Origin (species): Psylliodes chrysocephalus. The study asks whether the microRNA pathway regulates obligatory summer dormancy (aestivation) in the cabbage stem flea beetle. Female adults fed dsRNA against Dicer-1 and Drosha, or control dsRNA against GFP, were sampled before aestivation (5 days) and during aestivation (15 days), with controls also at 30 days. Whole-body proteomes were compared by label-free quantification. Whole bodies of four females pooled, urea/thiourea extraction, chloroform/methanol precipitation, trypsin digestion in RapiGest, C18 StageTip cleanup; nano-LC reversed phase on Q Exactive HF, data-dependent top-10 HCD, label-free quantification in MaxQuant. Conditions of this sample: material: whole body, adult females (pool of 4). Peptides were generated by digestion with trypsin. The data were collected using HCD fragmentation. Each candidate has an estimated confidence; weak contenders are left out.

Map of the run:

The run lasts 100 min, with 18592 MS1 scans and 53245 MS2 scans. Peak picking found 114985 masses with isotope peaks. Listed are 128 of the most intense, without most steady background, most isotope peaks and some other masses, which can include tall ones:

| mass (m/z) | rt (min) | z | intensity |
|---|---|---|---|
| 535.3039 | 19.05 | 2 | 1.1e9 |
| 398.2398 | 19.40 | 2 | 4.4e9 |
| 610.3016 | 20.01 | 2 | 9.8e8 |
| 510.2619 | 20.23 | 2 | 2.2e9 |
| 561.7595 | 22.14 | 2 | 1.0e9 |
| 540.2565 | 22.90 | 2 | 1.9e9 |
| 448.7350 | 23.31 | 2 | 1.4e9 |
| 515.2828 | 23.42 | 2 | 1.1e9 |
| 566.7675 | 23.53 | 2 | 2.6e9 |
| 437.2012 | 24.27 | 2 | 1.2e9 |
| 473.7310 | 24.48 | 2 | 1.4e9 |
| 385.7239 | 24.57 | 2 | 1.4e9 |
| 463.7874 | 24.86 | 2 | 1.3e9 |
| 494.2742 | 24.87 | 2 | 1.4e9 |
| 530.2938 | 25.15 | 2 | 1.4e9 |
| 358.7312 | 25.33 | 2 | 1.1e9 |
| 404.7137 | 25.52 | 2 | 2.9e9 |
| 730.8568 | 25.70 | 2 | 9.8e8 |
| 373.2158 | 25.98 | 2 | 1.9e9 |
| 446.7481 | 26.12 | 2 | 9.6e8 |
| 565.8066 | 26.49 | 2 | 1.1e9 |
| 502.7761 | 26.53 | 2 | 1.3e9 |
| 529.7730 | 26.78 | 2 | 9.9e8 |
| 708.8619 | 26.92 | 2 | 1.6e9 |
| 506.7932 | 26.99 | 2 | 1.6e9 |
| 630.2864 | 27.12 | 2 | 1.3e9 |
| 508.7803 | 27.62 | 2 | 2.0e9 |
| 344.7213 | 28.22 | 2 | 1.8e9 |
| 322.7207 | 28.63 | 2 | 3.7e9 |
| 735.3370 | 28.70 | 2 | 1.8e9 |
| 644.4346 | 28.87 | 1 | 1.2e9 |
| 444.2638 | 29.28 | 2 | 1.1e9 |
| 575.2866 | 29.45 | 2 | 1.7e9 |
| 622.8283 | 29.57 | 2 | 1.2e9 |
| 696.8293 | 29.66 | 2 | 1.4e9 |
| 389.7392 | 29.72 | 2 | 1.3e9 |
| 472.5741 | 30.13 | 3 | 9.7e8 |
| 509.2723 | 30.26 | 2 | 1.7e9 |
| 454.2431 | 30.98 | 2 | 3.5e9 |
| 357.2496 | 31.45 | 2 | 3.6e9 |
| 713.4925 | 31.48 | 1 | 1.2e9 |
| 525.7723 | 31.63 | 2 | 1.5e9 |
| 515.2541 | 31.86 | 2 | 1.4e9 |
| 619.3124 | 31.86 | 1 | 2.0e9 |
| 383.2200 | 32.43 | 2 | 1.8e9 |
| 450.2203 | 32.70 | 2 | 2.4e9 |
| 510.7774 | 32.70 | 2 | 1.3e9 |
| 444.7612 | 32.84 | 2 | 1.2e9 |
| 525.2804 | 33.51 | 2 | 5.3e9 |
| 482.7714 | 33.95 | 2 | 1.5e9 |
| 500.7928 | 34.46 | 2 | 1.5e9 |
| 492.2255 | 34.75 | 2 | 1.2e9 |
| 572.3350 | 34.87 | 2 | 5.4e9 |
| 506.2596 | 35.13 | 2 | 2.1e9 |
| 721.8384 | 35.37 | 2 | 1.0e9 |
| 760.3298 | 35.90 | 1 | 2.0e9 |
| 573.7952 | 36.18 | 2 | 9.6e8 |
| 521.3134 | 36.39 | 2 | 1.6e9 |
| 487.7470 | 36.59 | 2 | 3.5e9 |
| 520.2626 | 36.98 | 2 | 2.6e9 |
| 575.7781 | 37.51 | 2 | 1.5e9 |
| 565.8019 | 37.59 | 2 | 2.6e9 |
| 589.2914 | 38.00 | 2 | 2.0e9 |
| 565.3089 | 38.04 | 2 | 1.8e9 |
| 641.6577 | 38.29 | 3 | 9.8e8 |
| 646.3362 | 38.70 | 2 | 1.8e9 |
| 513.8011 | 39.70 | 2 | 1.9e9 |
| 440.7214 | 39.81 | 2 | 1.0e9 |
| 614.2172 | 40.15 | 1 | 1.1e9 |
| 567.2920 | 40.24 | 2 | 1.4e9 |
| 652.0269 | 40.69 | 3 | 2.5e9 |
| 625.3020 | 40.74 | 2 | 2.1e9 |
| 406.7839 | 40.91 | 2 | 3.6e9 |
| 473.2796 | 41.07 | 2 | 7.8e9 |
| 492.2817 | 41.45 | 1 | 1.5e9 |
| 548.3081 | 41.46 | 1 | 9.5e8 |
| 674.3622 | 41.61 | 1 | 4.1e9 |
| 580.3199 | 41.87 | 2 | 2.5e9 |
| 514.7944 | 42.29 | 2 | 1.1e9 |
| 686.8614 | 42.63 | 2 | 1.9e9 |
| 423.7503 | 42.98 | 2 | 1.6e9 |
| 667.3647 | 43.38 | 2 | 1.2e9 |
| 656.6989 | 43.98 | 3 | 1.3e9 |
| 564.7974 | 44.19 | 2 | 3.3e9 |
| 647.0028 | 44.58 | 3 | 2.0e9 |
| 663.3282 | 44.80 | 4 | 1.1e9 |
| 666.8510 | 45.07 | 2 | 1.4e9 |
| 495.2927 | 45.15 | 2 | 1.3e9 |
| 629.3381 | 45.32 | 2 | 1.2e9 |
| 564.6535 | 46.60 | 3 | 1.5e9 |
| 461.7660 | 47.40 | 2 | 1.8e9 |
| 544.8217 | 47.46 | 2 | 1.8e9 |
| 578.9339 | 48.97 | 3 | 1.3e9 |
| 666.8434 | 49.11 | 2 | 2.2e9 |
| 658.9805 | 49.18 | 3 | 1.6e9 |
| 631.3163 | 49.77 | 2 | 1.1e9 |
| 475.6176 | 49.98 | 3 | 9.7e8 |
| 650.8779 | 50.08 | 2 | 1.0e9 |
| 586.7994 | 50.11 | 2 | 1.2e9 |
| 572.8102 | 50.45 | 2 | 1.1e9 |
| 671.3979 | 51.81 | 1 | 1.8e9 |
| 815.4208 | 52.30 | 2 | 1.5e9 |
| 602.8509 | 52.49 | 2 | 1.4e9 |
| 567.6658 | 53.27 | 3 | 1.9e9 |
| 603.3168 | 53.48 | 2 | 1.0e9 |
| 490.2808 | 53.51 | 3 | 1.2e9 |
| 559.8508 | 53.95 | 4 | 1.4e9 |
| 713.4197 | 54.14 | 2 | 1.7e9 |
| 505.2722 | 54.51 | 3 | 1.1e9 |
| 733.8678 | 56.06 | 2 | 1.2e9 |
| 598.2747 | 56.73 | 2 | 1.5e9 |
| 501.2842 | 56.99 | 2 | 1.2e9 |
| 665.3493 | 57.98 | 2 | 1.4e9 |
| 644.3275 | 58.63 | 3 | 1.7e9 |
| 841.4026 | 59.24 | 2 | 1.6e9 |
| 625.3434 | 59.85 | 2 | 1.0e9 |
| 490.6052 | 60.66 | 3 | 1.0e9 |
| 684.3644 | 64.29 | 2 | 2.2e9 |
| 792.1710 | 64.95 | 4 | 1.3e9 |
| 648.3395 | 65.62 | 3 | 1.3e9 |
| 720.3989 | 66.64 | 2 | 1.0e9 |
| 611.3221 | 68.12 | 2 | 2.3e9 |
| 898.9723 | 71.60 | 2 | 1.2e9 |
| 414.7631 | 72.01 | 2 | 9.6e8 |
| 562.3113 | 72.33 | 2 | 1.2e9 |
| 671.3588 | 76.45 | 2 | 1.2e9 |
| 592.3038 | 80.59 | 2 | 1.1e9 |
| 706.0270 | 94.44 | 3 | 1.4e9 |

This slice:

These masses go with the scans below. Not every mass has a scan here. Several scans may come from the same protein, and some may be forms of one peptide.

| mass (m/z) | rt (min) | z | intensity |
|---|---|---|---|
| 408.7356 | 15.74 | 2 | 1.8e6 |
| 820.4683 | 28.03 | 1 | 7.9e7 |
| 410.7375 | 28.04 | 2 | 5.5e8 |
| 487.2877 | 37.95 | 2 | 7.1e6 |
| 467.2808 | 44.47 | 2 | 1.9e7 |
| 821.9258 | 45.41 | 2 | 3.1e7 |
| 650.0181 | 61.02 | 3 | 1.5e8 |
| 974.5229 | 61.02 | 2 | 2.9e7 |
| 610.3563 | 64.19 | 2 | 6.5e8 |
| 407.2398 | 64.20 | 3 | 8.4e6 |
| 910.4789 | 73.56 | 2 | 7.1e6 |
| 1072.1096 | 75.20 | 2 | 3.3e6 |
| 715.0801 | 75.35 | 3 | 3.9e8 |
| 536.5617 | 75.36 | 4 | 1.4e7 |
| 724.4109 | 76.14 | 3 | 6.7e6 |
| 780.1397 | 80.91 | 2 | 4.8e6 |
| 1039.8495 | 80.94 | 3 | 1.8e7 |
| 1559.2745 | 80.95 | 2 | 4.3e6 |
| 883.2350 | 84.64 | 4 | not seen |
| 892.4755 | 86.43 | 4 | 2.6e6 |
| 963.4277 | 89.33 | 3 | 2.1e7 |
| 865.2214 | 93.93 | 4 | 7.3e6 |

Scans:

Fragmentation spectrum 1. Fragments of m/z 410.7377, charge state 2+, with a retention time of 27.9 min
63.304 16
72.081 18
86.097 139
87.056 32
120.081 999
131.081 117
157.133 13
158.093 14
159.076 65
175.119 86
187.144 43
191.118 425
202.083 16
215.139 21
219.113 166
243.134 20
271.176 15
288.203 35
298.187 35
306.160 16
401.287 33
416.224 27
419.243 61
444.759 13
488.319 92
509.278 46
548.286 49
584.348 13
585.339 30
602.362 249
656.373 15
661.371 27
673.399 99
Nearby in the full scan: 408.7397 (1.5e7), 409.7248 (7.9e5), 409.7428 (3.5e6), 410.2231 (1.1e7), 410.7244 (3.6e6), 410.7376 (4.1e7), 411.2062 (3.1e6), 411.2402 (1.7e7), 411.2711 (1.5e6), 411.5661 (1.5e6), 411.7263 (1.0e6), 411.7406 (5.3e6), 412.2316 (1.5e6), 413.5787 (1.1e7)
Proposed peptide: FANSLLR
ID confidence: very strong
From: Malate dehydrogenase, mitochondrial (PSYICH_LOCUS1346, A0A9P0CJV0)
Ions assigned: immonium L/I 86.097, immonium N 87.056, immonium F 120.081, y1-NH3 158.093, y1 175.119, a2 191.118, NS internal 202.083, b2 219.113, y2-NH3 271.176, y2 288.203, y3 401.287, y4 488.319, y5-H2O 584.348, y5-NH3 585.339, y5 602.362, y6-NH3 656.373, y6 673.399

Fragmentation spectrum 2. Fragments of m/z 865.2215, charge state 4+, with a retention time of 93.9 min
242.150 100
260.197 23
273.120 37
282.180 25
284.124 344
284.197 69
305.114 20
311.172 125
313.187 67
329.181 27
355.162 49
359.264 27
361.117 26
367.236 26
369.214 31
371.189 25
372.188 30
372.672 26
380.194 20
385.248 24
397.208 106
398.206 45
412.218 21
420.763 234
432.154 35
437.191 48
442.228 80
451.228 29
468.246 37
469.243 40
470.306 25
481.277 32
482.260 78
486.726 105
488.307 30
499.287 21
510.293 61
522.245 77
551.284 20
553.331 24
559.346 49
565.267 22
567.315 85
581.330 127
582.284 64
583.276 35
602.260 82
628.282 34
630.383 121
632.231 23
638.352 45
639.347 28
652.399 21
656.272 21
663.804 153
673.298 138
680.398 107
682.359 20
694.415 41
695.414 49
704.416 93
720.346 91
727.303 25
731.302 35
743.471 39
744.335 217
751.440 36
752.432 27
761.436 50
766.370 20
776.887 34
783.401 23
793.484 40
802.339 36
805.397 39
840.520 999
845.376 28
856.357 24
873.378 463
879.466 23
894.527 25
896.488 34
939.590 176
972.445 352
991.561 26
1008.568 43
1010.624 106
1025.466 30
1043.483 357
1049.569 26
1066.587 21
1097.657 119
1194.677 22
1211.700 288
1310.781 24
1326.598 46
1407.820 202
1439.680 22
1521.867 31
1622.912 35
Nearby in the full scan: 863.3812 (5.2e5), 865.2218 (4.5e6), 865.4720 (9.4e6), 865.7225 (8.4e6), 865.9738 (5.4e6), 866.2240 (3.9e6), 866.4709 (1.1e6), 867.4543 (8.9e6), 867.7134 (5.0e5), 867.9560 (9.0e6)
Proposed peptide: (+57.02)-ALAEC(+57.02)AAEVAPDALIGIITNPVNSAVPIAAEVLK
ID confidence: moderate
From: Malate dehydrogenase, mitochondrial (PSYICH_LOCUS1346, A0A9P0CJV0), if the peptide is right
Ions assigned: b2 242.150, y2 260.197, NSA internal 273.120, PIA internal 282.180, APD internal 284.124, LIG internal 284.197, NPV internal 311.172, b3 313.187, ITN internal 329.181, APDA internal 355.162, y3 359.264, AEC(+57.02) internal 361.117, VNSA internal 372.188, GIIT internal 385.248, EVAP internal 397.208, PVNS internal 398.206, TNPV internal 412.218, y8^2+ 420.763, AEC(+57.02)A internal 432.154, b4 442.228, PVNSA internal 469.243, PIAAE internal 482.260, y4 488.307, PDALI internal 510.293, y5 559.346, PDALIG internal 567.315, PIAAEV internal 581.330, b5 602.260, y6 630.383, b6 673.298, y14-H2O^2+ 695.414, y14^2+ 704.416, y7 743.471, b7 744.335, y15-H2O^2+ 752.432, y15^2+ 761.436, y8 840.520, b8 873.378, y9 939.590, b9 972.445, y10 1010.624, b10-H2O 1025.466, b10 1043.483, y11 1097.657, y12-NH3 1194.677, y12 1211.700, b13 1326.598, y14 1407.820, b14 1439.680, y15 1521.867, y16 1622.912

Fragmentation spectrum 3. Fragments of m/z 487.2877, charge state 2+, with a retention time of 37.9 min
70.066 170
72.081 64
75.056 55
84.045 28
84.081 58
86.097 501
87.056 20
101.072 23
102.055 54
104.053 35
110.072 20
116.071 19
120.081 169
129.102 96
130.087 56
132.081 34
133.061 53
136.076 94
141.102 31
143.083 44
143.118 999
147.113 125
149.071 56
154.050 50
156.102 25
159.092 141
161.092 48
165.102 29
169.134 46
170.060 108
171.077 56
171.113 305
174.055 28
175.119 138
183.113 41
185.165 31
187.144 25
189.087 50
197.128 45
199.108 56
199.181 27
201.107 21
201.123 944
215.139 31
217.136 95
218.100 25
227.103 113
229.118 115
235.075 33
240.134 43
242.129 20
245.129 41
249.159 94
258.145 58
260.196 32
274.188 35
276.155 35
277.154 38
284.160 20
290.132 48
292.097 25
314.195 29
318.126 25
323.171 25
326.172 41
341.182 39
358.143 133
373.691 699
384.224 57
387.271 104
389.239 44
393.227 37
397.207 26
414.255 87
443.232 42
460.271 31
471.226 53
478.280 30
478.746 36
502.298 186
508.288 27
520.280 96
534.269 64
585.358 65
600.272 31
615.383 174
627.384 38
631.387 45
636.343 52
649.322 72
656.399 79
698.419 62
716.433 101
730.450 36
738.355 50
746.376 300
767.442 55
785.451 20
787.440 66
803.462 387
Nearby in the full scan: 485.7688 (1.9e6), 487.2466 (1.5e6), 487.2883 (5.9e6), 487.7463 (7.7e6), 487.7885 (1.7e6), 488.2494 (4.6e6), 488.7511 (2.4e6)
Proposed peptide: GISTLDIVR
ID confidence: very strong
From: Malate dehydrogenase, mitochondrial (PSYICH_LOCUS1346, A0A9P0CJV0)
Ions assigned: immonium V 72.081, immonium L/I 86.097, a2 143.118, b2 171.113, y1 175.119, b3-H2O 240.134, b3 258.145, y2 274.188, b4-H2O 341.182, y3 387.271, y7-H2O^2+ 393.227, p-H2O^2+ 478.280, y4 502.298, y5 615.383, y6-H2O 698.419, y6 716.433, y7-H2O 785.451, y7 803.462

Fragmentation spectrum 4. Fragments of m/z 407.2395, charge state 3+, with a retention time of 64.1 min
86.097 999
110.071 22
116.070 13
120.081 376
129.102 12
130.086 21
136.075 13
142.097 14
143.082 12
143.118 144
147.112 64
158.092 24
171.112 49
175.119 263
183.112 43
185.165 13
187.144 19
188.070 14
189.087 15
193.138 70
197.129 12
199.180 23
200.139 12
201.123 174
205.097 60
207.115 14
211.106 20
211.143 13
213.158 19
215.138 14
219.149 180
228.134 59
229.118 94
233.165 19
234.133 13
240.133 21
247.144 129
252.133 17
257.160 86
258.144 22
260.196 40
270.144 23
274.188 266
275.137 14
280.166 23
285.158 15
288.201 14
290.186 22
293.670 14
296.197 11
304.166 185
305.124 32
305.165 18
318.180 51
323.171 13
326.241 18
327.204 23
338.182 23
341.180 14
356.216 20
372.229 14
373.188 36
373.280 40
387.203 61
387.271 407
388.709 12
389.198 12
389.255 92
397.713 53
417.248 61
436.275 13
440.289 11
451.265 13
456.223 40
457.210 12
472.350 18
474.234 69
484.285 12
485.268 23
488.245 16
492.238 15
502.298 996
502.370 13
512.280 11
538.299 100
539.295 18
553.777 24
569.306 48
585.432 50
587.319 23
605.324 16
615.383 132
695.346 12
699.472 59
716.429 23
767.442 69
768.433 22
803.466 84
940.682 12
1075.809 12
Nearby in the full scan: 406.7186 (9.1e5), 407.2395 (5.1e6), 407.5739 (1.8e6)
Against scan 3, this peptide measures about 246.14 Da heavier. The peaks in common include that scan's y1, y2, y3, y4, y5, y6 and y7. Moved by the same mass: that scan's b2 to 417.248 (b4 here).
Proposed peptide: VFGISTLDIVR
ID confidence: very strong
From: Malate dehydrogenase, mitochondrial (PSYICH_LOCUS1346, A0A9P0CJV0)
Ions assigned: immonium L/I 86.097, immonium F 120.081, GI-CO internal 143.118, y1-NH3 158.092, GI internal 171.112, y1 175.119, IS-H2O internal 183.112, IV-CO internal 185.165, TL-CO internal 187.144, ST internal 189.087, TL-H2O internal 197.129, IS internal 201.123, FG internal 205.097, IV internal 213.158, TL internal 215.138, a2 219.149, LD internal 229.118, GIS-H2O internal 240.133, b2 247.144, y2-NH3 257.160, GIS internal 258.144, y2 274.188, b3 304.166, FGI internal 318.180, y3 387.271, a4 389.255, b4 417.248, y4-H2O 484.285, y4-NH3 485.268, y4 502.298, b6-H2O 587.319, b6 605.324, y5 615.383, y6 716.429, y7 803.466

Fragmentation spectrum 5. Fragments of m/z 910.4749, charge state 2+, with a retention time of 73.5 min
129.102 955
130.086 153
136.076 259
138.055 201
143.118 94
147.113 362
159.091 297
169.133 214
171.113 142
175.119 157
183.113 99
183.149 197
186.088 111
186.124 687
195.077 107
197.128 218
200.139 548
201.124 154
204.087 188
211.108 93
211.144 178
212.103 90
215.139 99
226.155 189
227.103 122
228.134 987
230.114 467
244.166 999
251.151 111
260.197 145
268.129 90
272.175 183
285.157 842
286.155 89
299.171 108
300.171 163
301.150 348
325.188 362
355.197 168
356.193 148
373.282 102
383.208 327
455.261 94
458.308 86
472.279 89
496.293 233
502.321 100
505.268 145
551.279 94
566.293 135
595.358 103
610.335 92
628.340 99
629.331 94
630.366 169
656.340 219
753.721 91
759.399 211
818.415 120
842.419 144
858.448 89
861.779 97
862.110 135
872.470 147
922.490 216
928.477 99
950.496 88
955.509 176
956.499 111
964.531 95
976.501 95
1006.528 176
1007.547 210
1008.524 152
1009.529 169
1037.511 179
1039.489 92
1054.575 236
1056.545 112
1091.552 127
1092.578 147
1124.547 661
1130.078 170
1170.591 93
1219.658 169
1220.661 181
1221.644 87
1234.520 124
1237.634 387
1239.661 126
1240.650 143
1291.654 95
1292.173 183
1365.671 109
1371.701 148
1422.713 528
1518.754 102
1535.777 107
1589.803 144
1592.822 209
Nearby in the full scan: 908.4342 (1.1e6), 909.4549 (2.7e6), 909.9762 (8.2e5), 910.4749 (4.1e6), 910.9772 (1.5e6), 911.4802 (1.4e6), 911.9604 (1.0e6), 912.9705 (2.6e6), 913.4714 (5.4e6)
Proposed peptide: NLGLGQLSDYEQELLK
ID confidence: very strong
From: Malate dehydrogenase, mitochondrial (PSYICH_LOCUS1346, A0A9P0CJV0)
Ions assigned: y1-H2O 129.102, y1-NH3 130.086, immonium Y 136.076, y1 147.113, a2 200.139, b2-NH3 211.108, b2 228.134, y2 260.197, b3-NH3 268.129, b3 285.157, LGQ internal 299.171, GLGQ internal 356.193, y3 373.282, b5 455.261, y4 502.321, b6-NH3 566.293, y13-H2O^2+ 759.399, y7 922.490, y8 1037.511, y9 1124.547, y10 1237.634, y12 1422.713, y13-NH3 1518.754, y13 1535.777, y14 1592.822

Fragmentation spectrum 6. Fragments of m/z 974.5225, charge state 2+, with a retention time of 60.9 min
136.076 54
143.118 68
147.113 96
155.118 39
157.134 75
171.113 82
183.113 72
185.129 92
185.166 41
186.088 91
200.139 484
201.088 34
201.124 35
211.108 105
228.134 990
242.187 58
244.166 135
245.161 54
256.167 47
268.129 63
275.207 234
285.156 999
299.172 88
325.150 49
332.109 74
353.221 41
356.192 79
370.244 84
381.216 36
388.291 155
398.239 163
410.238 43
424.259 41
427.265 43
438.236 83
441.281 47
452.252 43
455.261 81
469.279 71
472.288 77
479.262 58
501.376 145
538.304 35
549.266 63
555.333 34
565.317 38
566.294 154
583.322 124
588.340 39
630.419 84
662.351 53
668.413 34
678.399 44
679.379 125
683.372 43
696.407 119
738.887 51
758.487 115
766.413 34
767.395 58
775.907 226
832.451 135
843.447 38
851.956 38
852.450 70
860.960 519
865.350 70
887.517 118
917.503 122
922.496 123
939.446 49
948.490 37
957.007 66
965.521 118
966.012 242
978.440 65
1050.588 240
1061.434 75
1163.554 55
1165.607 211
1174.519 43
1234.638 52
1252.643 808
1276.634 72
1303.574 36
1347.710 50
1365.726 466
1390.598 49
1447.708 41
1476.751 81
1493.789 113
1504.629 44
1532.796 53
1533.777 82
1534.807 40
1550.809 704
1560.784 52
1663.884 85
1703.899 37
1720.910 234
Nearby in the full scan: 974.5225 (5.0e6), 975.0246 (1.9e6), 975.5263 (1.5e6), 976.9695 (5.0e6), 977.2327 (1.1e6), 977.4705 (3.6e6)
Relative to scan 5, this peptide measures about 128.10 Da heavier. Recurring here: scan 5's b2, b3, b5 and y1. Shifted by that mass: that scan's y2 to 388.291 (y3 here), y3 to 501.376 (y4 here), y4 to 630.419 (y5 here), y7 to 1050.588 (y8 here), y8 to 1165.607 (y9 here).
Proposed peptide: NLGLGQLSDYEQELLKK
ID confidence: very strong
From: Malate dehydrogenase, mitochondrial (PSYICH_LOCUS1346, A0A9P0CJV0)
Ions assigned: immonium Y 136.076, LG-CO internal 143.118, y1 147.113, LG internal 171.113, LS-H2O internal 183.113, GQ internal 186.088, a2 200.139, LS internal 201.124, b2-NH3 211.108, b2 228.134, LK internal 242.187, b3-NH3 268.129, y2 275.207, b3 285.156, LGQ internal 299.172, GLGQ internal 356.192, a4 370.244, b4-NH3 381.216, y3 388.291, b4 398.239, a5 427.265, b5-NH3 438.236, b5 455.261, y4 501.376, b6-H2O 565.317, b6-NH3 566.294, b6 583.322, y5 630.419, a7 668.413, b7-H2O 678.399, b7-NH3 679.379, y11^2+ 683.372, b7 696.407, y12-NH3^2+ 738.887, y6 758.487, b8-NH3 766.413, y13-NH3^2+ 767.395, y13^2+ 775.907, y14^2+ 832.451, y15-H2O^2+ 851.956, y15-NH3^2+ 852.450, y15^2+ 860.960, y7 887.517, y16^2+ 917.503, p-H2O^2+ 965.521, p-NH3^2+ 966.012, y8 1050.588, y9 1165.607, y10-H2O 1234.638, y10 1252.643, y11-H2O 1347.710, y11 1365.726, y12-NH3 1476.751, y12 1493.789, y13-H2O 1532.796, y13-NH3 1533.777, y13 1550.809, y14 1663.884, y15-NH3 1703.899, y15 1720.910

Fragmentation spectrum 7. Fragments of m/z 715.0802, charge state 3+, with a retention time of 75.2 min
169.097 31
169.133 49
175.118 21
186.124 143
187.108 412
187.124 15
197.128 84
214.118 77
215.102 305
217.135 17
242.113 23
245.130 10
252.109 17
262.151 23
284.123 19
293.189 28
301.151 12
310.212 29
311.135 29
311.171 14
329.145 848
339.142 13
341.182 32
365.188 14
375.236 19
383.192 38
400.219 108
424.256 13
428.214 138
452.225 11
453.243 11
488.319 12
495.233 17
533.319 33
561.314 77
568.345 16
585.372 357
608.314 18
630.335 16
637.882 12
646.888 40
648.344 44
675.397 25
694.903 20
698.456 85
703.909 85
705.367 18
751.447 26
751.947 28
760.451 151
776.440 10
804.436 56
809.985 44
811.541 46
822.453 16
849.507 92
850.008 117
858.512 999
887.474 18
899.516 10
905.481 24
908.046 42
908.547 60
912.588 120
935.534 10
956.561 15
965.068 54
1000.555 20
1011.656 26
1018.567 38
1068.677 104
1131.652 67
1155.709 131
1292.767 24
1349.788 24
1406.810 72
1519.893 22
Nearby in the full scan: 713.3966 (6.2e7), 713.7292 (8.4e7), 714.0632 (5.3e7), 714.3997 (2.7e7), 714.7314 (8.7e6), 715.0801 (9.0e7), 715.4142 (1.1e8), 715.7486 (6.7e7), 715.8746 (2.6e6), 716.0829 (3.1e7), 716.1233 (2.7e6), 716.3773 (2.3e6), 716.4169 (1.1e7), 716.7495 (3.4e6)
Proposed peptide: DVNVPVIGGHSGVTIIPLLSR
ID confidence: very strong
From: Malate dehydrogenase, mitochondrial (PSYICH_LOCUS1346, A0A9P0CJV0)
Ions assigned: VP-CO internal 169.133, y1 175.118, VN-CO internal 186.124, a2 187.108, VP internal 197.128, VN internal 214.118, b2 215.102, GGH internal 252.109, y2 262.151, y5^2+ 293.189, a3 301.151, PVI internal 310.212, b3-H2O 311.135, NVP internal 311.171, b3 329.145, GGHS internal 339.142, y3 375.236, a4 400.219, PVIGG internal 424.256, b4 428.214, y4 488.319, PVIGGH internal 561.314, y5-NH3 568.345, y5 585.372, y12-H2O^2+ 637.882, y12^2+ 646.888, y13^2+ 675.397, y14-H2O^2+ 694.903, y6 698.456, y14^2+ 703.909, y15-H2O^2+ 751.447, y15-H2O^2+ iso1 751.947, y15^2+ 760.451, y16^2+ 809.985, y7 811.541, y17-H2O^2+ 849.507, y17-H2O^2+ iso1 850.008, y17^2+ 858.512, y18^2+ 908.046, y18^2+ iso1 908.547, y8 912.588, y19-NH3^2+ 956.561, y19^2+ 965.068, y9 1011.656, y10 1068.677, y11 1155.709, y12 1292.767, y13 1349.788, y14 1406.810, y15 1519.893

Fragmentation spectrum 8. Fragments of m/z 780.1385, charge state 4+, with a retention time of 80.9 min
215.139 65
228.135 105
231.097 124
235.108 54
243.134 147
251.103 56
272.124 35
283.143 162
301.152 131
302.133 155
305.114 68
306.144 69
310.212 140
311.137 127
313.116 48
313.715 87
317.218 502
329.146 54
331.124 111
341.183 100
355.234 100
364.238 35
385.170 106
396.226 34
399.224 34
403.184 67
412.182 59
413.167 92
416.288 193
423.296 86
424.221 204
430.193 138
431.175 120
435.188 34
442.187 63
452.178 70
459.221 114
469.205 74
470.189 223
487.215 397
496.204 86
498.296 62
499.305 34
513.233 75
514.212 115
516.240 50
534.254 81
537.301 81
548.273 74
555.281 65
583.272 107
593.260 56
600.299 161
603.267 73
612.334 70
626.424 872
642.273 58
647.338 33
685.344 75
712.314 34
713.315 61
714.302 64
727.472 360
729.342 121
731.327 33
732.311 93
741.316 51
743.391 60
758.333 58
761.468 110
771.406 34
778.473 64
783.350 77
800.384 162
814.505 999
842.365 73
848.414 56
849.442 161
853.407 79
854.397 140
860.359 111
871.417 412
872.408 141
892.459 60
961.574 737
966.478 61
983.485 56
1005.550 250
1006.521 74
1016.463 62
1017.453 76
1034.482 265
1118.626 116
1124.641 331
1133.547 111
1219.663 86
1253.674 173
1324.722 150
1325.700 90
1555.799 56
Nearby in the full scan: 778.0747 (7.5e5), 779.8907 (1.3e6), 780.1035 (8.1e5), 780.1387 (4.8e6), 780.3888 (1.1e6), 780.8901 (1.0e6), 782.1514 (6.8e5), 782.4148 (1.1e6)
Proposed peptide: GESNVIEAAYVQSDVTEAEYFSTPLVLGK as its M+1 isotope
ID confidence: very strong
From: Malate dehydrogenase, mitochondrial (PSYICH_LOCUS1346, A0A9P0CJV0)
Ions assigned: IE-CO internal 215.139, VQ internal 228.135, TE internal 231.097, AY internal 235.108, IE internal 243.134, EAA internal 272.124, SNV internal 301.152, SDV internal 302.133, AAY internal 306.144, PLV internal 310.212, ESN-H2O internal 313.116, y6^2+ 313.715, y3 317.218, ESN internal 331.124, y7-H2O^2+ 355.234, y7^2+ 364.238, STPL internal 399.224, SDVT internal 403.184, y4 416.288, PLVL internal 423.296, ESNV internal 430.193, TEAE internal 431.175, EAAY internal 435.188, a5 459.221, b5-H2O 469.205, b5-NH3 470.189, b5 487.215, b6-NH3 583.272, b6 600.299, y6 626.424, b7-NH3 712.314, b7-NH3 iso1 713.315, y7 727.472, b7 729.342, b8-NH3 783.350, b8 800.384, y8 814.505, b9-H2O 853.407, b9-NH3 854.397, b9 871.417, y9 961.574, b10-H2O 1016.463, b10-NH3 1017.453, b10 1034.482, y10 1124.641, b11 1133.547, y11 1253.674, y12 1324.722

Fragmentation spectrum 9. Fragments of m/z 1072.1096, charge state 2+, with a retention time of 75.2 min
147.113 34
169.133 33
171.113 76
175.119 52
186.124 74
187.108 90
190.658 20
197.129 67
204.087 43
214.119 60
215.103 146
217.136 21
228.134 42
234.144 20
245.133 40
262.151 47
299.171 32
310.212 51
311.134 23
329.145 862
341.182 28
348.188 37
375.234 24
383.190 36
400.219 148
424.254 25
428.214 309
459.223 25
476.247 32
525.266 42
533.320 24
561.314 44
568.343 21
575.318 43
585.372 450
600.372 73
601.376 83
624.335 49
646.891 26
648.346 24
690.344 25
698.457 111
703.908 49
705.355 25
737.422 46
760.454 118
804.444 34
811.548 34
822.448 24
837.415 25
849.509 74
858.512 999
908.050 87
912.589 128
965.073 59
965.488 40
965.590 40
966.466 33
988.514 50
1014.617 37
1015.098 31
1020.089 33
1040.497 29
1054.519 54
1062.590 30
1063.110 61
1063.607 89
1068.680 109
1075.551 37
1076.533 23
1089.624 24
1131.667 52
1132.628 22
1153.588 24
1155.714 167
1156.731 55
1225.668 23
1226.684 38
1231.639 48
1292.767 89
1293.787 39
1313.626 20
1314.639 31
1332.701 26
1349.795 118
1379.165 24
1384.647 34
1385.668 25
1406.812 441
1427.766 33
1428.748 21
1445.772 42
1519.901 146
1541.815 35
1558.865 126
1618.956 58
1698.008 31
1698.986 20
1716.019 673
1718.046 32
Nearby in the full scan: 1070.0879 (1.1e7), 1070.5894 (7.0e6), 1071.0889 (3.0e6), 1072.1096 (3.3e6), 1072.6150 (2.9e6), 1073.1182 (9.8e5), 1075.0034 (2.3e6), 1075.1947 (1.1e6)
Same neutral mass as scan 7, in a different charge state and at about the same time. The peaks in common include that scan's y13, y14, y14^2+, y15, y15^2+, y17^2+, y18^2+ and y19^2+.
Proposed peptide: DVNVPVIGGHSGVTIIPLLSR
ID confidence: strong
From: Malate dehydrogenase, mitochondrial (PSYICH_LOCUS1346, A0A9P0CJV0)
Ions assigned: VP-CO internal 169.133, IG internal 171.113, y1 175.119, VN-CO internal 186.124, a2 187.108, VP internal 197.129, VN internal 214.119, b2 215.103, IGG internal 228.134, y2 262.151, PVI internal 310.212, b3-H2O 311.134, b3 329.145, y3 375.234, a4 400.219, PVIGG internal 424.254, b4 428.214, b5 525.266, PVIGGH internal 561.314, y5-NH3 568.343, y5 585.372, b6 624.335, y12^2+ 646.891, y6 698.457, y14^2+ 703.908, b7 737.422, y15^2+ 760.454, y7 811.548, y17-H2O^2+ 849.509, y17^2+ 858.512, y18^2+ 908.050, y8 912.589, y19^2+ 965.073, b10 988.514, y20^2+ 1014.617, p-H2O^2+ 1063.110, p-NH3^2+ 1063.607, y10 1068.680, b11 1075.551, y11 1155.714, b13 1231.639, y12 1292.767, b14 1332.701, y13 1349.795, y14 1406.812, b15-H2O 1427.766, b15-NH3 1428.748, b15 1445.772, y15 1519.901, b16-NH3 1541.815, b16 1558.865, y16 1618.956, y17-H2O 1698.008, y17-NH3 1698.986, y17 1716.019

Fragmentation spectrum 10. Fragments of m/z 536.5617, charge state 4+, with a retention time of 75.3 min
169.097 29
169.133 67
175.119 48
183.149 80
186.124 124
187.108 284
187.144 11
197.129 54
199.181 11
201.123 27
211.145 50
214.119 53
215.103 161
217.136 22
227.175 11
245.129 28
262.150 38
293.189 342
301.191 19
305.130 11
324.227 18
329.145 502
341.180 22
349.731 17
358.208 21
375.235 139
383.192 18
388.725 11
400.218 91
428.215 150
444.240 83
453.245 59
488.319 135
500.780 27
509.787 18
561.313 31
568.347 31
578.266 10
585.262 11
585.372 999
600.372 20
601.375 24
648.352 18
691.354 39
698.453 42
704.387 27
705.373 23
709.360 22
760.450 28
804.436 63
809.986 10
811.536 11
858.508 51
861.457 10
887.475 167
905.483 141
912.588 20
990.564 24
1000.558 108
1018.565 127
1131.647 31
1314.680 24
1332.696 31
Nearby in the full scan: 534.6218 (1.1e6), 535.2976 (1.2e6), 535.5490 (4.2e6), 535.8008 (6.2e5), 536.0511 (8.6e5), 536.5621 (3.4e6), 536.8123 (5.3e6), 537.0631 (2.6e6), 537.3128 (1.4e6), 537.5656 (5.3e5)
Same neutral mass as scan 7, in a different charge state and at about the same time. Recurring here: scan 7's y5, y5^2+, y6, y7, y8, y15^2+, y16^2+ and y17^2+.
Proposed peptide: DVNVPVIGGHSGVTIIPLLSR
ID confidence: very strong
From: Malate dehydrogenase, mitochondrial (PSYICH_LOCUS1346, A0A9P0CJV0)
Ions assigned: VP-CO internal 169.133, y1 175.119, IP-CO internal 183.149, VN-CO internal 186.124, a2 187.108, VP internal 197.129, II-CO internal 199.181, VT internal 201.123, IP internal 211.145, VN internal 214.119, b2 215.103, II internal 227.175, y2 262.150, y5^2+ 293.189, IIP internal 324.227, b3 329.145, y6^2+ 349.731, y3-NH3 358.208, y3 375.235, a4 400.218, b4 428.215, y4 488.319, PVIGGH internal 561.313, y5-NH3 568.347, y5 585.372, y6 698.453, y15^2+ 760.450, y16^2+ 809.986, y7 811.536, y17^2+ 858.508, y8 912.588, b14-H2O 1314.680, b14 1332.696

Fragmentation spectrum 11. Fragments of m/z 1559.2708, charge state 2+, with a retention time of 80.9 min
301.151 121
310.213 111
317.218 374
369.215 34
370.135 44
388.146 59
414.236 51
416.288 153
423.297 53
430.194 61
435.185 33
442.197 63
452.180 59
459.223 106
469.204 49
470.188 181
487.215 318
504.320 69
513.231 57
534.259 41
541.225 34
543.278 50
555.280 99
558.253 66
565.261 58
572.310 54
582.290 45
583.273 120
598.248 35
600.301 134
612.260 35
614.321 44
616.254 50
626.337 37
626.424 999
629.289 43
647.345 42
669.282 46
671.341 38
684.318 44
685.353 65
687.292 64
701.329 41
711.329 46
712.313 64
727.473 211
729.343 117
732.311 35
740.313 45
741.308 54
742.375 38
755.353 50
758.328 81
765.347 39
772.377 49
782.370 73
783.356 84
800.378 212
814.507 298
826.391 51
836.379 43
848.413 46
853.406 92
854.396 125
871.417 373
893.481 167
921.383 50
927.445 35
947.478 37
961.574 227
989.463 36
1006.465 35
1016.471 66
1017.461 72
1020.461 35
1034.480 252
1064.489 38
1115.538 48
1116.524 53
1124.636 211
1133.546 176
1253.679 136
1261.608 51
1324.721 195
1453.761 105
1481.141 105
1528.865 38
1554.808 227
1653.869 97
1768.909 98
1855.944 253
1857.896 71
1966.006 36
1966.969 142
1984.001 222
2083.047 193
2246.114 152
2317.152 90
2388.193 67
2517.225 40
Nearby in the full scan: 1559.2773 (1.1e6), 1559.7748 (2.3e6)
Proposed peptide: GESNVIEAAYVQSDVTEAEYFSTPLVLGK as its M+1 isotope
ID confidence: very strong
From: Malate dehydrogenase, mitochondrial (PSYICH_LOCUS1346, A0A9P0CJV0)
Ions assigned: SNV internal 301.151, PLV internal 310.213, y3 317.218, b4-H2O 370.135, b4 388.146, SNVI internal 414.236, y4 416.288, PLVL internal 423.297, ESNV internal 430.194, EAAY internal 435.185, a5 459.223, b5-H2O 469.204, b5-NH3 470.188, b5 487.215, b6-H2O 582.290, b6-NH3 583.273, b6 600.301, y6 626.424, b7-H2O 711.329, b7-NH3 712.313, y7 727.473, b7 729.343, b8-H2O 782.370, b8-NH3 783.356, b8 800.378, y8 814.507, b9-H2O 853.406, b9-NH3 854.396, b9 871.417, y9 961.574, b10-H2O 1016.471, b10-NH3 1017.461, b10 1034.480, b11-H2O 1115.538, b11-NH3 1116.524, y10 1124.636, b11 1133.546, y11 1253.679, b12 1261.608, y12 1324.721, y13 1453.761, y14 1554.808, y15 1653.869, y16 1768.909, y17 1855.944, y18-NH3 1966.969, y18 1984.001, y19 2083.047, y20 2246.114, y21 2317.152, y22 2388.193, y23 2517.225

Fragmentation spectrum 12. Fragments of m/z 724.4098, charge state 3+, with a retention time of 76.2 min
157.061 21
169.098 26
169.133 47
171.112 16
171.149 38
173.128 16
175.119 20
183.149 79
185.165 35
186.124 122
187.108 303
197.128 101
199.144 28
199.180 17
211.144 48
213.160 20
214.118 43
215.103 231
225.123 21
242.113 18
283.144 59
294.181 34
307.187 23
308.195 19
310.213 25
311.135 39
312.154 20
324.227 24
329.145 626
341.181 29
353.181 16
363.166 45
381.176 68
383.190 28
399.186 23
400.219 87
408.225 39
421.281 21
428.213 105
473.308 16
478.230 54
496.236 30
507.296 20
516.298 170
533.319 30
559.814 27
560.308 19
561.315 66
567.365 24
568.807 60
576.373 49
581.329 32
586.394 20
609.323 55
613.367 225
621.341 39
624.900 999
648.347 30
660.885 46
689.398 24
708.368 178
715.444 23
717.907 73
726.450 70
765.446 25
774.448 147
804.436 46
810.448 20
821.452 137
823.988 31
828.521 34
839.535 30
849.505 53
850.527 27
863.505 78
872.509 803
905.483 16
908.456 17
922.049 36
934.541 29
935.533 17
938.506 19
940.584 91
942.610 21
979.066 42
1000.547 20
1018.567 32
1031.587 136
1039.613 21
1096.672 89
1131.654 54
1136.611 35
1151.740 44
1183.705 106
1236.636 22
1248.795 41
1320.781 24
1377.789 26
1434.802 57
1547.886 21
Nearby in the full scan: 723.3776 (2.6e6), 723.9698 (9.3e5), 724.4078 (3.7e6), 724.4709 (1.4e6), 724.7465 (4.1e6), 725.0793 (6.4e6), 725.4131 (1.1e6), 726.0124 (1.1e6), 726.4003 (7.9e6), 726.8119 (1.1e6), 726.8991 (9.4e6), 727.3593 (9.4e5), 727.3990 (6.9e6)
Compared with scan 7, the neutral mass is about 27.99 Da heavier. The peaks in common include scan 7's b2, b3, b4 and y1. Moved by the same mass, divided by the ion's charge: scan 7's y5 to 613.367, y5^2+ to 307.187, y6 to 726.450, y7 to 839.535, y8 to 940.584.
Proposed peptide: DVNVPVIGGHSGVTIIPLLS(+27.99)R
ID confidence: strong
From: Malate dehydrogenase, mitochondrial (PSYICH_LOCUS1346, A0A9P0CJV0)
Ions assigned: VP-CO internal 169.133, IG internal 171.112, y1 175.119, IP-CO internal 183.149, VI-CO internal 185.165, VN-CO internal 186.124, a2 187.108, VP internal 197.128, IP internal 211.144, VI internal 213.160, VN internal 214.118, b2 215.103, y5^2+ 307.187, PVI internal 310.213, b3-H2O 311.135, IIP internal 324.227, b3 329.145, a4 400.219, b4 428.213, PVIGGH internal 561.315, y5 613.367, y12^2+ 660.885, y13^2+ 689.398, y14^2+ 717.907, y6 726.450, y15-H2O^2+ 765.446, y15^2+ 774.448, y16^2+ 823.988, y7 839.535, y17-H2O^2+ 863.505, y17^2+ 872.509, y18^2+ 922.049, y8 940.584, y19^2+ 979.066, y10 1096.672, y11 1183.705, y13 1377.789, y14 1434.802, y15 1547.886

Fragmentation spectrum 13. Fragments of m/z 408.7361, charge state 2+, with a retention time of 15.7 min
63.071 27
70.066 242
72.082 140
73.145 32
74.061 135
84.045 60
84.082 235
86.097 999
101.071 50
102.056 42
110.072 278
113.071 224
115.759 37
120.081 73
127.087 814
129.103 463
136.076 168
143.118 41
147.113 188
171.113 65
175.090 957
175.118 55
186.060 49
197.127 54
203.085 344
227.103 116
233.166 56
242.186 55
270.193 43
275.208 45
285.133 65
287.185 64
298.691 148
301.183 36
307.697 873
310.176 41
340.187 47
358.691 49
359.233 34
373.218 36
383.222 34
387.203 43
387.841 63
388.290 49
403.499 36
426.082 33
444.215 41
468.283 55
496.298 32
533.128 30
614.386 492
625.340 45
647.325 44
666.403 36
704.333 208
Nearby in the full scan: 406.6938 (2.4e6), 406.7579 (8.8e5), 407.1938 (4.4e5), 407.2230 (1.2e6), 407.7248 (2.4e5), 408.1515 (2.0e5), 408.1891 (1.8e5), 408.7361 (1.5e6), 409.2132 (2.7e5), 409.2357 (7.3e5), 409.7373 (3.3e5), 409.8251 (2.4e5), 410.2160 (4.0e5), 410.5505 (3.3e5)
Proposed peptide: AMPELKK
ID confidence: weak
From: Malate dehydrogenase, mitochondrial (PSYICH_LOCUS1346, A0A9P0CJV0), if the peptide is right
Ions assigned: immonium P 70.066, immonium E-H2O 84.045, immonium K-NH3 84.082, immonium L/I 86.097, immonium E 102.056, y1-H2O 129.103, y1 147.113, a2 175.090, b2 203.085, PE internal 227.103, LK internal 242.186, y2 275.208, y5-H2O^2+ 298.691, y5^2+ 307.697, PEL internal 340.187, y6^2+ 373.218, y3 388.290, PELK internal 468.283, y5 614.386

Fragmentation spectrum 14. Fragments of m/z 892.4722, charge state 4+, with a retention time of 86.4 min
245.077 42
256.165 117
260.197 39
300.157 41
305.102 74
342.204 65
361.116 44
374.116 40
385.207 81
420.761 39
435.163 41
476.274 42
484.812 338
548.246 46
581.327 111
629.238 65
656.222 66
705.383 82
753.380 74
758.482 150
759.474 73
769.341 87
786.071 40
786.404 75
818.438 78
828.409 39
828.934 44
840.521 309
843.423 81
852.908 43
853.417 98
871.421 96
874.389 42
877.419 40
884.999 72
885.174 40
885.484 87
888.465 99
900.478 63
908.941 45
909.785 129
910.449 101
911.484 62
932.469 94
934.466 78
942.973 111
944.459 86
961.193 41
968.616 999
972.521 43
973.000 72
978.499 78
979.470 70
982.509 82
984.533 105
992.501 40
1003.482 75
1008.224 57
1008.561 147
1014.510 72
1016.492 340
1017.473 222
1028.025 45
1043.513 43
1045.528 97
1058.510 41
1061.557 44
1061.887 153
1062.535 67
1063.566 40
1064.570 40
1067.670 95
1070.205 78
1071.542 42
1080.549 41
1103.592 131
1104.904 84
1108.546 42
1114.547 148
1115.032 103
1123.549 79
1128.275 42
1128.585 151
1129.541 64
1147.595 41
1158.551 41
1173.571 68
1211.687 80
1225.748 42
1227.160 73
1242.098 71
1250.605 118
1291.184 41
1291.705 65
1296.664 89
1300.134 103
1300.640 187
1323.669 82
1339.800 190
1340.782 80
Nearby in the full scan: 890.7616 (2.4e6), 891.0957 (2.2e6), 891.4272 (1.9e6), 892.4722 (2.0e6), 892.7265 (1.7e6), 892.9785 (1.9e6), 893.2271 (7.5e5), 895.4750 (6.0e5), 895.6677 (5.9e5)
Proposed peptide: ALAEC(+57.02)AAEVAPDALIGIITNPVNSAVPIAAEVLKK, carrying a calcium ion in place of two protons (+37.947 Da) at an undetermined site
ID confidence: weak
From: Malate dehydrogenase, mitochondrial (PSYICH_LOCUS1346, A0A9P0CJV0), if the peptide is right
Ions assigned: b3 256.165, AEV internal 300.157, EVL internal 342.204, AEC(+57.02) internal 361.116, b4 385.207, y9^2+ 484.812, PIAAEV internal 581.327, y7 758.482, y9 968.616, y29^3+ 984.533, y30^3+ 1008.224, y30^3+ iso1 1008.561, y31^3+ 1061.557, y31^3+ iso1 1061.887, y10 1067.670, y33^3+ 1128.275, y12 1225.748, y13 1339.800

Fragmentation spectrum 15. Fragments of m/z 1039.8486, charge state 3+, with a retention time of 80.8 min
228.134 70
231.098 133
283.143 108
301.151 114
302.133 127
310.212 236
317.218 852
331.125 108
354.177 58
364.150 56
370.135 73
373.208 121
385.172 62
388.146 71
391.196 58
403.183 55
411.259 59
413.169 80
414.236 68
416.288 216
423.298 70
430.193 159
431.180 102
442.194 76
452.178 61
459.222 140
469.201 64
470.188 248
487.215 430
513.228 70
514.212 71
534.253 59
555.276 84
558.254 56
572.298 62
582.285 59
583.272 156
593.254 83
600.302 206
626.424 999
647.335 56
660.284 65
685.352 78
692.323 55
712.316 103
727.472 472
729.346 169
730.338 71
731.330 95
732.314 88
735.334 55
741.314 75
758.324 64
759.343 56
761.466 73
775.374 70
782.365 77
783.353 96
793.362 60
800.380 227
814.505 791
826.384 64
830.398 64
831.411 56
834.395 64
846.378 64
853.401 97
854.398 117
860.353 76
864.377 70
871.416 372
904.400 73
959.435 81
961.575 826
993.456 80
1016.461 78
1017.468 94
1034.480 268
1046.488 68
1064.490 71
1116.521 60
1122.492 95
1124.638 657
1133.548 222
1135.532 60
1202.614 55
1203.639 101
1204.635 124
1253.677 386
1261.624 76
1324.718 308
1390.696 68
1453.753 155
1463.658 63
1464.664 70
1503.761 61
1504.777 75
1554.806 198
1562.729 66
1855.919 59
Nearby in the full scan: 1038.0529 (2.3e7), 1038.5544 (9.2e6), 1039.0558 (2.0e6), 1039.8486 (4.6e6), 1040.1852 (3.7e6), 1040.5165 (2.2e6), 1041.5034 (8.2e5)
Proposed peptide: GESNVIEAAYVQSDVTEAEYFSTPLVLGK as its M+1 isotope
ID confidence: very strong
From: Malate dehydrogenase, mitochondrial (PSYICH_LOCUS1346, A0A9P0CJV0)
Ions assigned: VQ internal 228.134, TE internal 231.098, SNV internal 301.151, SDV internal 302.133, PLV internal 310.212, y3 317.218, ESN internal 331.125, AEY internal 364.150, b4-H2O 370.135, b4 388.146, YVQ internal 391.196, SDVT internal 403.183, TPLV internal 411.259, SNVI internal 414.236, y4 416.288, PLVL internal 423.298, ESNV internal 430.193, TEAE internal 431.180, a5 459.222, b5-H2O 469.201, b5-NH3 470.188, b5 487.215, b6-H2O 582.285, b6-NH3 583.272, b6 600.302, y6 626.424, b7-NH3 712.316, y7 727.472, b7 729.346, b8-H2O 782.365, b8-NH3 783.353, b8 800.380, y8 814.505, b9-H2O 853.401, b9-NH3 854.398, b9 871.416, y9 961.575, b10-H2O 1016.461, b10-H2O iso1 1017.468, b10 1034.480, b11-NH3 1116.521, y10 1124.638, b11 1133.548, y11 1253.677, y12 1324.718, y13 1453.753, b14 1463.658, b14 iso1 1464.664, y14 1554.806, b15 1562.729, y17 1855.919

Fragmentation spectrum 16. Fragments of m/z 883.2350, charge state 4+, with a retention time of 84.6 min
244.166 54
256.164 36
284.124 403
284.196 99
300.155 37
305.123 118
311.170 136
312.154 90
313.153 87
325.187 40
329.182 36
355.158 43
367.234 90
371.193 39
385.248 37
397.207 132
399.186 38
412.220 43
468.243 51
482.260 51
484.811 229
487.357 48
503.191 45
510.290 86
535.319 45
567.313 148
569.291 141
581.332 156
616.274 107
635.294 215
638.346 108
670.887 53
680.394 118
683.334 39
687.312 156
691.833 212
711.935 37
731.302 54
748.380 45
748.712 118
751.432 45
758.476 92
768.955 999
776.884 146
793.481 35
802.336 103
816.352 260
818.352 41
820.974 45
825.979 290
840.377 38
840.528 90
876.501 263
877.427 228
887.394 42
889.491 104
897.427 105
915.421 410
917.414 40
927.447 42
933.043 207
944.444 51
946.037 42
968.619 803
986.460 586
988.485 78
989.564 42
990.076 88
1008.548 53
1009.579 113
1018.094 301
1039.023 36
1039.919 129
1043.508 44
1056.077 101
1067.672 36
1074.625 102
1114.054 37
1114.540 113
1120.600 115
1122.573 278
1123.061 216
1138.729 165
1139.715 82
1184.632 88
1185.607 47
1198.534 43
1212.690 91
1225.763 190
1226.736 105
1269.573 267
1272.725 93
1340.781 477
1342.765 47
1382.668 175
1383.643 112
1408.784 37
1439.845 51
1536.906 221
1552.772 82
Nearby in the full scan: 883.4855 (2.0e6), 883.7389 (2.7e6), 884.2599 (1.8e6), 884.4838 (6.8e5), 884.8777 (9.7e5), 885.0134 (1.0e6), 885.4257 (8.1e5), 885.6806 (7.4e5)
Proposed peptide: ALAEC(+57.02)AAEVAPDALIGIITNPVN(+0.98)SAVPIAAEVLKK
ID confidence: strong
From: Malate dehydrogenase, mitochondrial (PSYICH_LOCUS1346, A0A9P0CJV0)
Ions assigned: b3 256.164, APD internal 284.124, LIG internal 284.196, AEV internal 300.155, NPV internal 311.170, PVN(+0.98) internal 312.154, TNP internal 313.153, ITN internal 329.182, APDA internal 355.158, AAEV internal 371.193, EVAP internal 397.207, PVN(+0.98)S internal 399.186, TNPV internal 412.220, PIAAE internal 482.260, y9^2+ 484.811, y4 487.357, PDALI internal 510.290, PDALIG internal 567.313, PVN(+0.98)SAV internal 569.291, PIAAEV internal 581.332, b6 616.274, y13^2+ 670.887, b7 687.312, y7 758.476, y15^2+ 768.955, b8 816.352, y16^2+ 825.979, y17^2+ 876.501, b9-H2O 897.427, b9 915.421, y18^2+ 933.043, y9 968.619, b10 986.460, y19^2+ 989.564, y20-NH3^2+ 1009.579, y20^2+ 1018.094, y10 1067.672, y21^2+ 1074.625, y11 1138.729, b12 1198.534, y12 1225.763, b13 1269.573, y25^2+ 1272.725, y13 1340.781, b14 1382.668, y14 1439.845, y15 1536.906, b16 1552.772

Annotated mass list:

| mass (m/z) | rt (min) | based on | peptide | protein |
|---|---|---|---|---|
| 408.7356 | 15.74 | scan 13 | AMPELKK (uncertain) | Malate dehydrogenase, mitochondrial (A0A9P0CJV0), if the peptide is right |
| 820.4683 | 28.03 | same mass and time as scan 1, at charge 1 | FANSLLR | Malate dehydrogenase, mitochondrial (A0A9P0CJV0) |
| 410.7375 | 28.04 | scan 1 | FANSLLR | Malate dehydrogenase, mitochondrial (A0A9P0CJV0) |
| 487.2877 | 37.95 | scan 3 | GISTLDIVR | Malate dehydrogenase, mitochondrial (A0A9P0CJV0) |
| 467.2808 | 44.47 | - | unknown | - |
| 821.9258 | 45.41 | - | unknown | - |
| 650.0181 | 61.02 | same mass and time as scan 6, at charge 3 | NLGLGQLSDYEQELLKK | Malate dehydrogenase, mitochondrial (A0A9P0CJV0) |
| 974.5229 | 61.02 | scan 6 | NLGLGQLSDYEQELLKK | Malate dehydrogenase, mitochondrial (A0A9P0CJV0) |
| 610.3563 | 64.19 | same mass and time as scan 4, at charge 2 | VFGISTLDIVR | Malate dehydrogenase, mitochondrial (A0A9P0CJV0) |
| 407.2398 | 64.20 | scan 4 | VFGISTLDIVR | Malate dehydrogenase, mitochondrial (A0A9P0CJV0) |
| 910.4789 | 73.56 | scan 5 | NLGLGQLSDYEQELLK | Malate dehydrogenase, mitochondrial (A0A9P0CJV0) |
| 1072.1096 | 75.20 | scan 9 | DVNVPVIGGHSGVTIIPLLSR | Malate dehydrogenase, mitochondrial (A0A9P0CJV0) |
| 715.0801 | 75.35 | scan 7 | DVNVPVIGGHSGVTIIPLLSR | Malate dehydrogenase, mitochondrial (A0A9P0CJV0) |
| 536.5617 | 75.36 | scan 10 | DVNVPVIGGHSGVTIIPLLSR | Malate dehydrogenase, mitochondrial (A0A9P0CJV0) |
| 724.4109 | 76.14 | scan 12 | DVNVPVIGGHSGVTIIPLLS(+27.99)R | Malate dehydrogenase, mitochondrial (A0A9P0CJV0) |
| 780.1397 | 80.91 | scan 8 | GESNVIEAAYVQSDVTEAEYFSTPLVLGK as its M+1 isotope | Malate dehydrogenase, mitochondrial (A0A9P0CJV0) |
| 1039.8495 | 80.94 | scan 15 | GESNVIEAAYVQSDVTEAEYFSTPLVLGK as its M+1 isotope | Malate dehydrogenase, mitochondrial (A0A9P0CJV0) |
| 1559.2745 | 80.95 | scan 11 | GESNVIEAAYVQSDVTEAEYFSTPLVLGK as its M+1 isotope | Malate dehydrogenase, mitochondrial (A0A9P0CJV0) |
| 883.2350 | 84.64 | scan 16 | ALAEC(+57.02)AAEVAPDALIGIITNPVN(+0.98)SAVPIAAEVLKK | Malate dehydrogenase, mitochondrial (A0A9P0CJV0) |
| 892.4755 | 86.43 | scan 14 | ALAEC(+57.02)AAEVAPDALIGIITNPVNSAVPIAAEVLKK with a calcium ion in place of two protons (+37.947 Da) (unlocalised) (only a guess) | Malate dehydrogenase, mitochondrial (A0A9P0CJV0), if the peptide is right |
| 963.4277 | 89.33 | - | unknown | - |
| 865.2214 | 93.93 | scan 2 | (+57.02)-ALAEC(+57.02)AAEVAPDALIGIITNPVNSAVPIAAEVLK (uncertain) | Malate dehydrogenase, mitochondrial (A0A9P0CJV0), if the peptide is right |

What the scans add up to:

- Scans 1, 3, 4, 5, 6, 7, 8, 9, 10, 11, 12, 15 and 16: 8 peptides of Malate dehydrogenase, mitochondrial (PSYICH_LOCUS1346, A0A9P0CJV0). These scans cover residues 122-156, 165-175, 190-210, 257-263, 267-295 and 301-317 of its 335 residues. Scans 2, 13 and 14 may belong here too.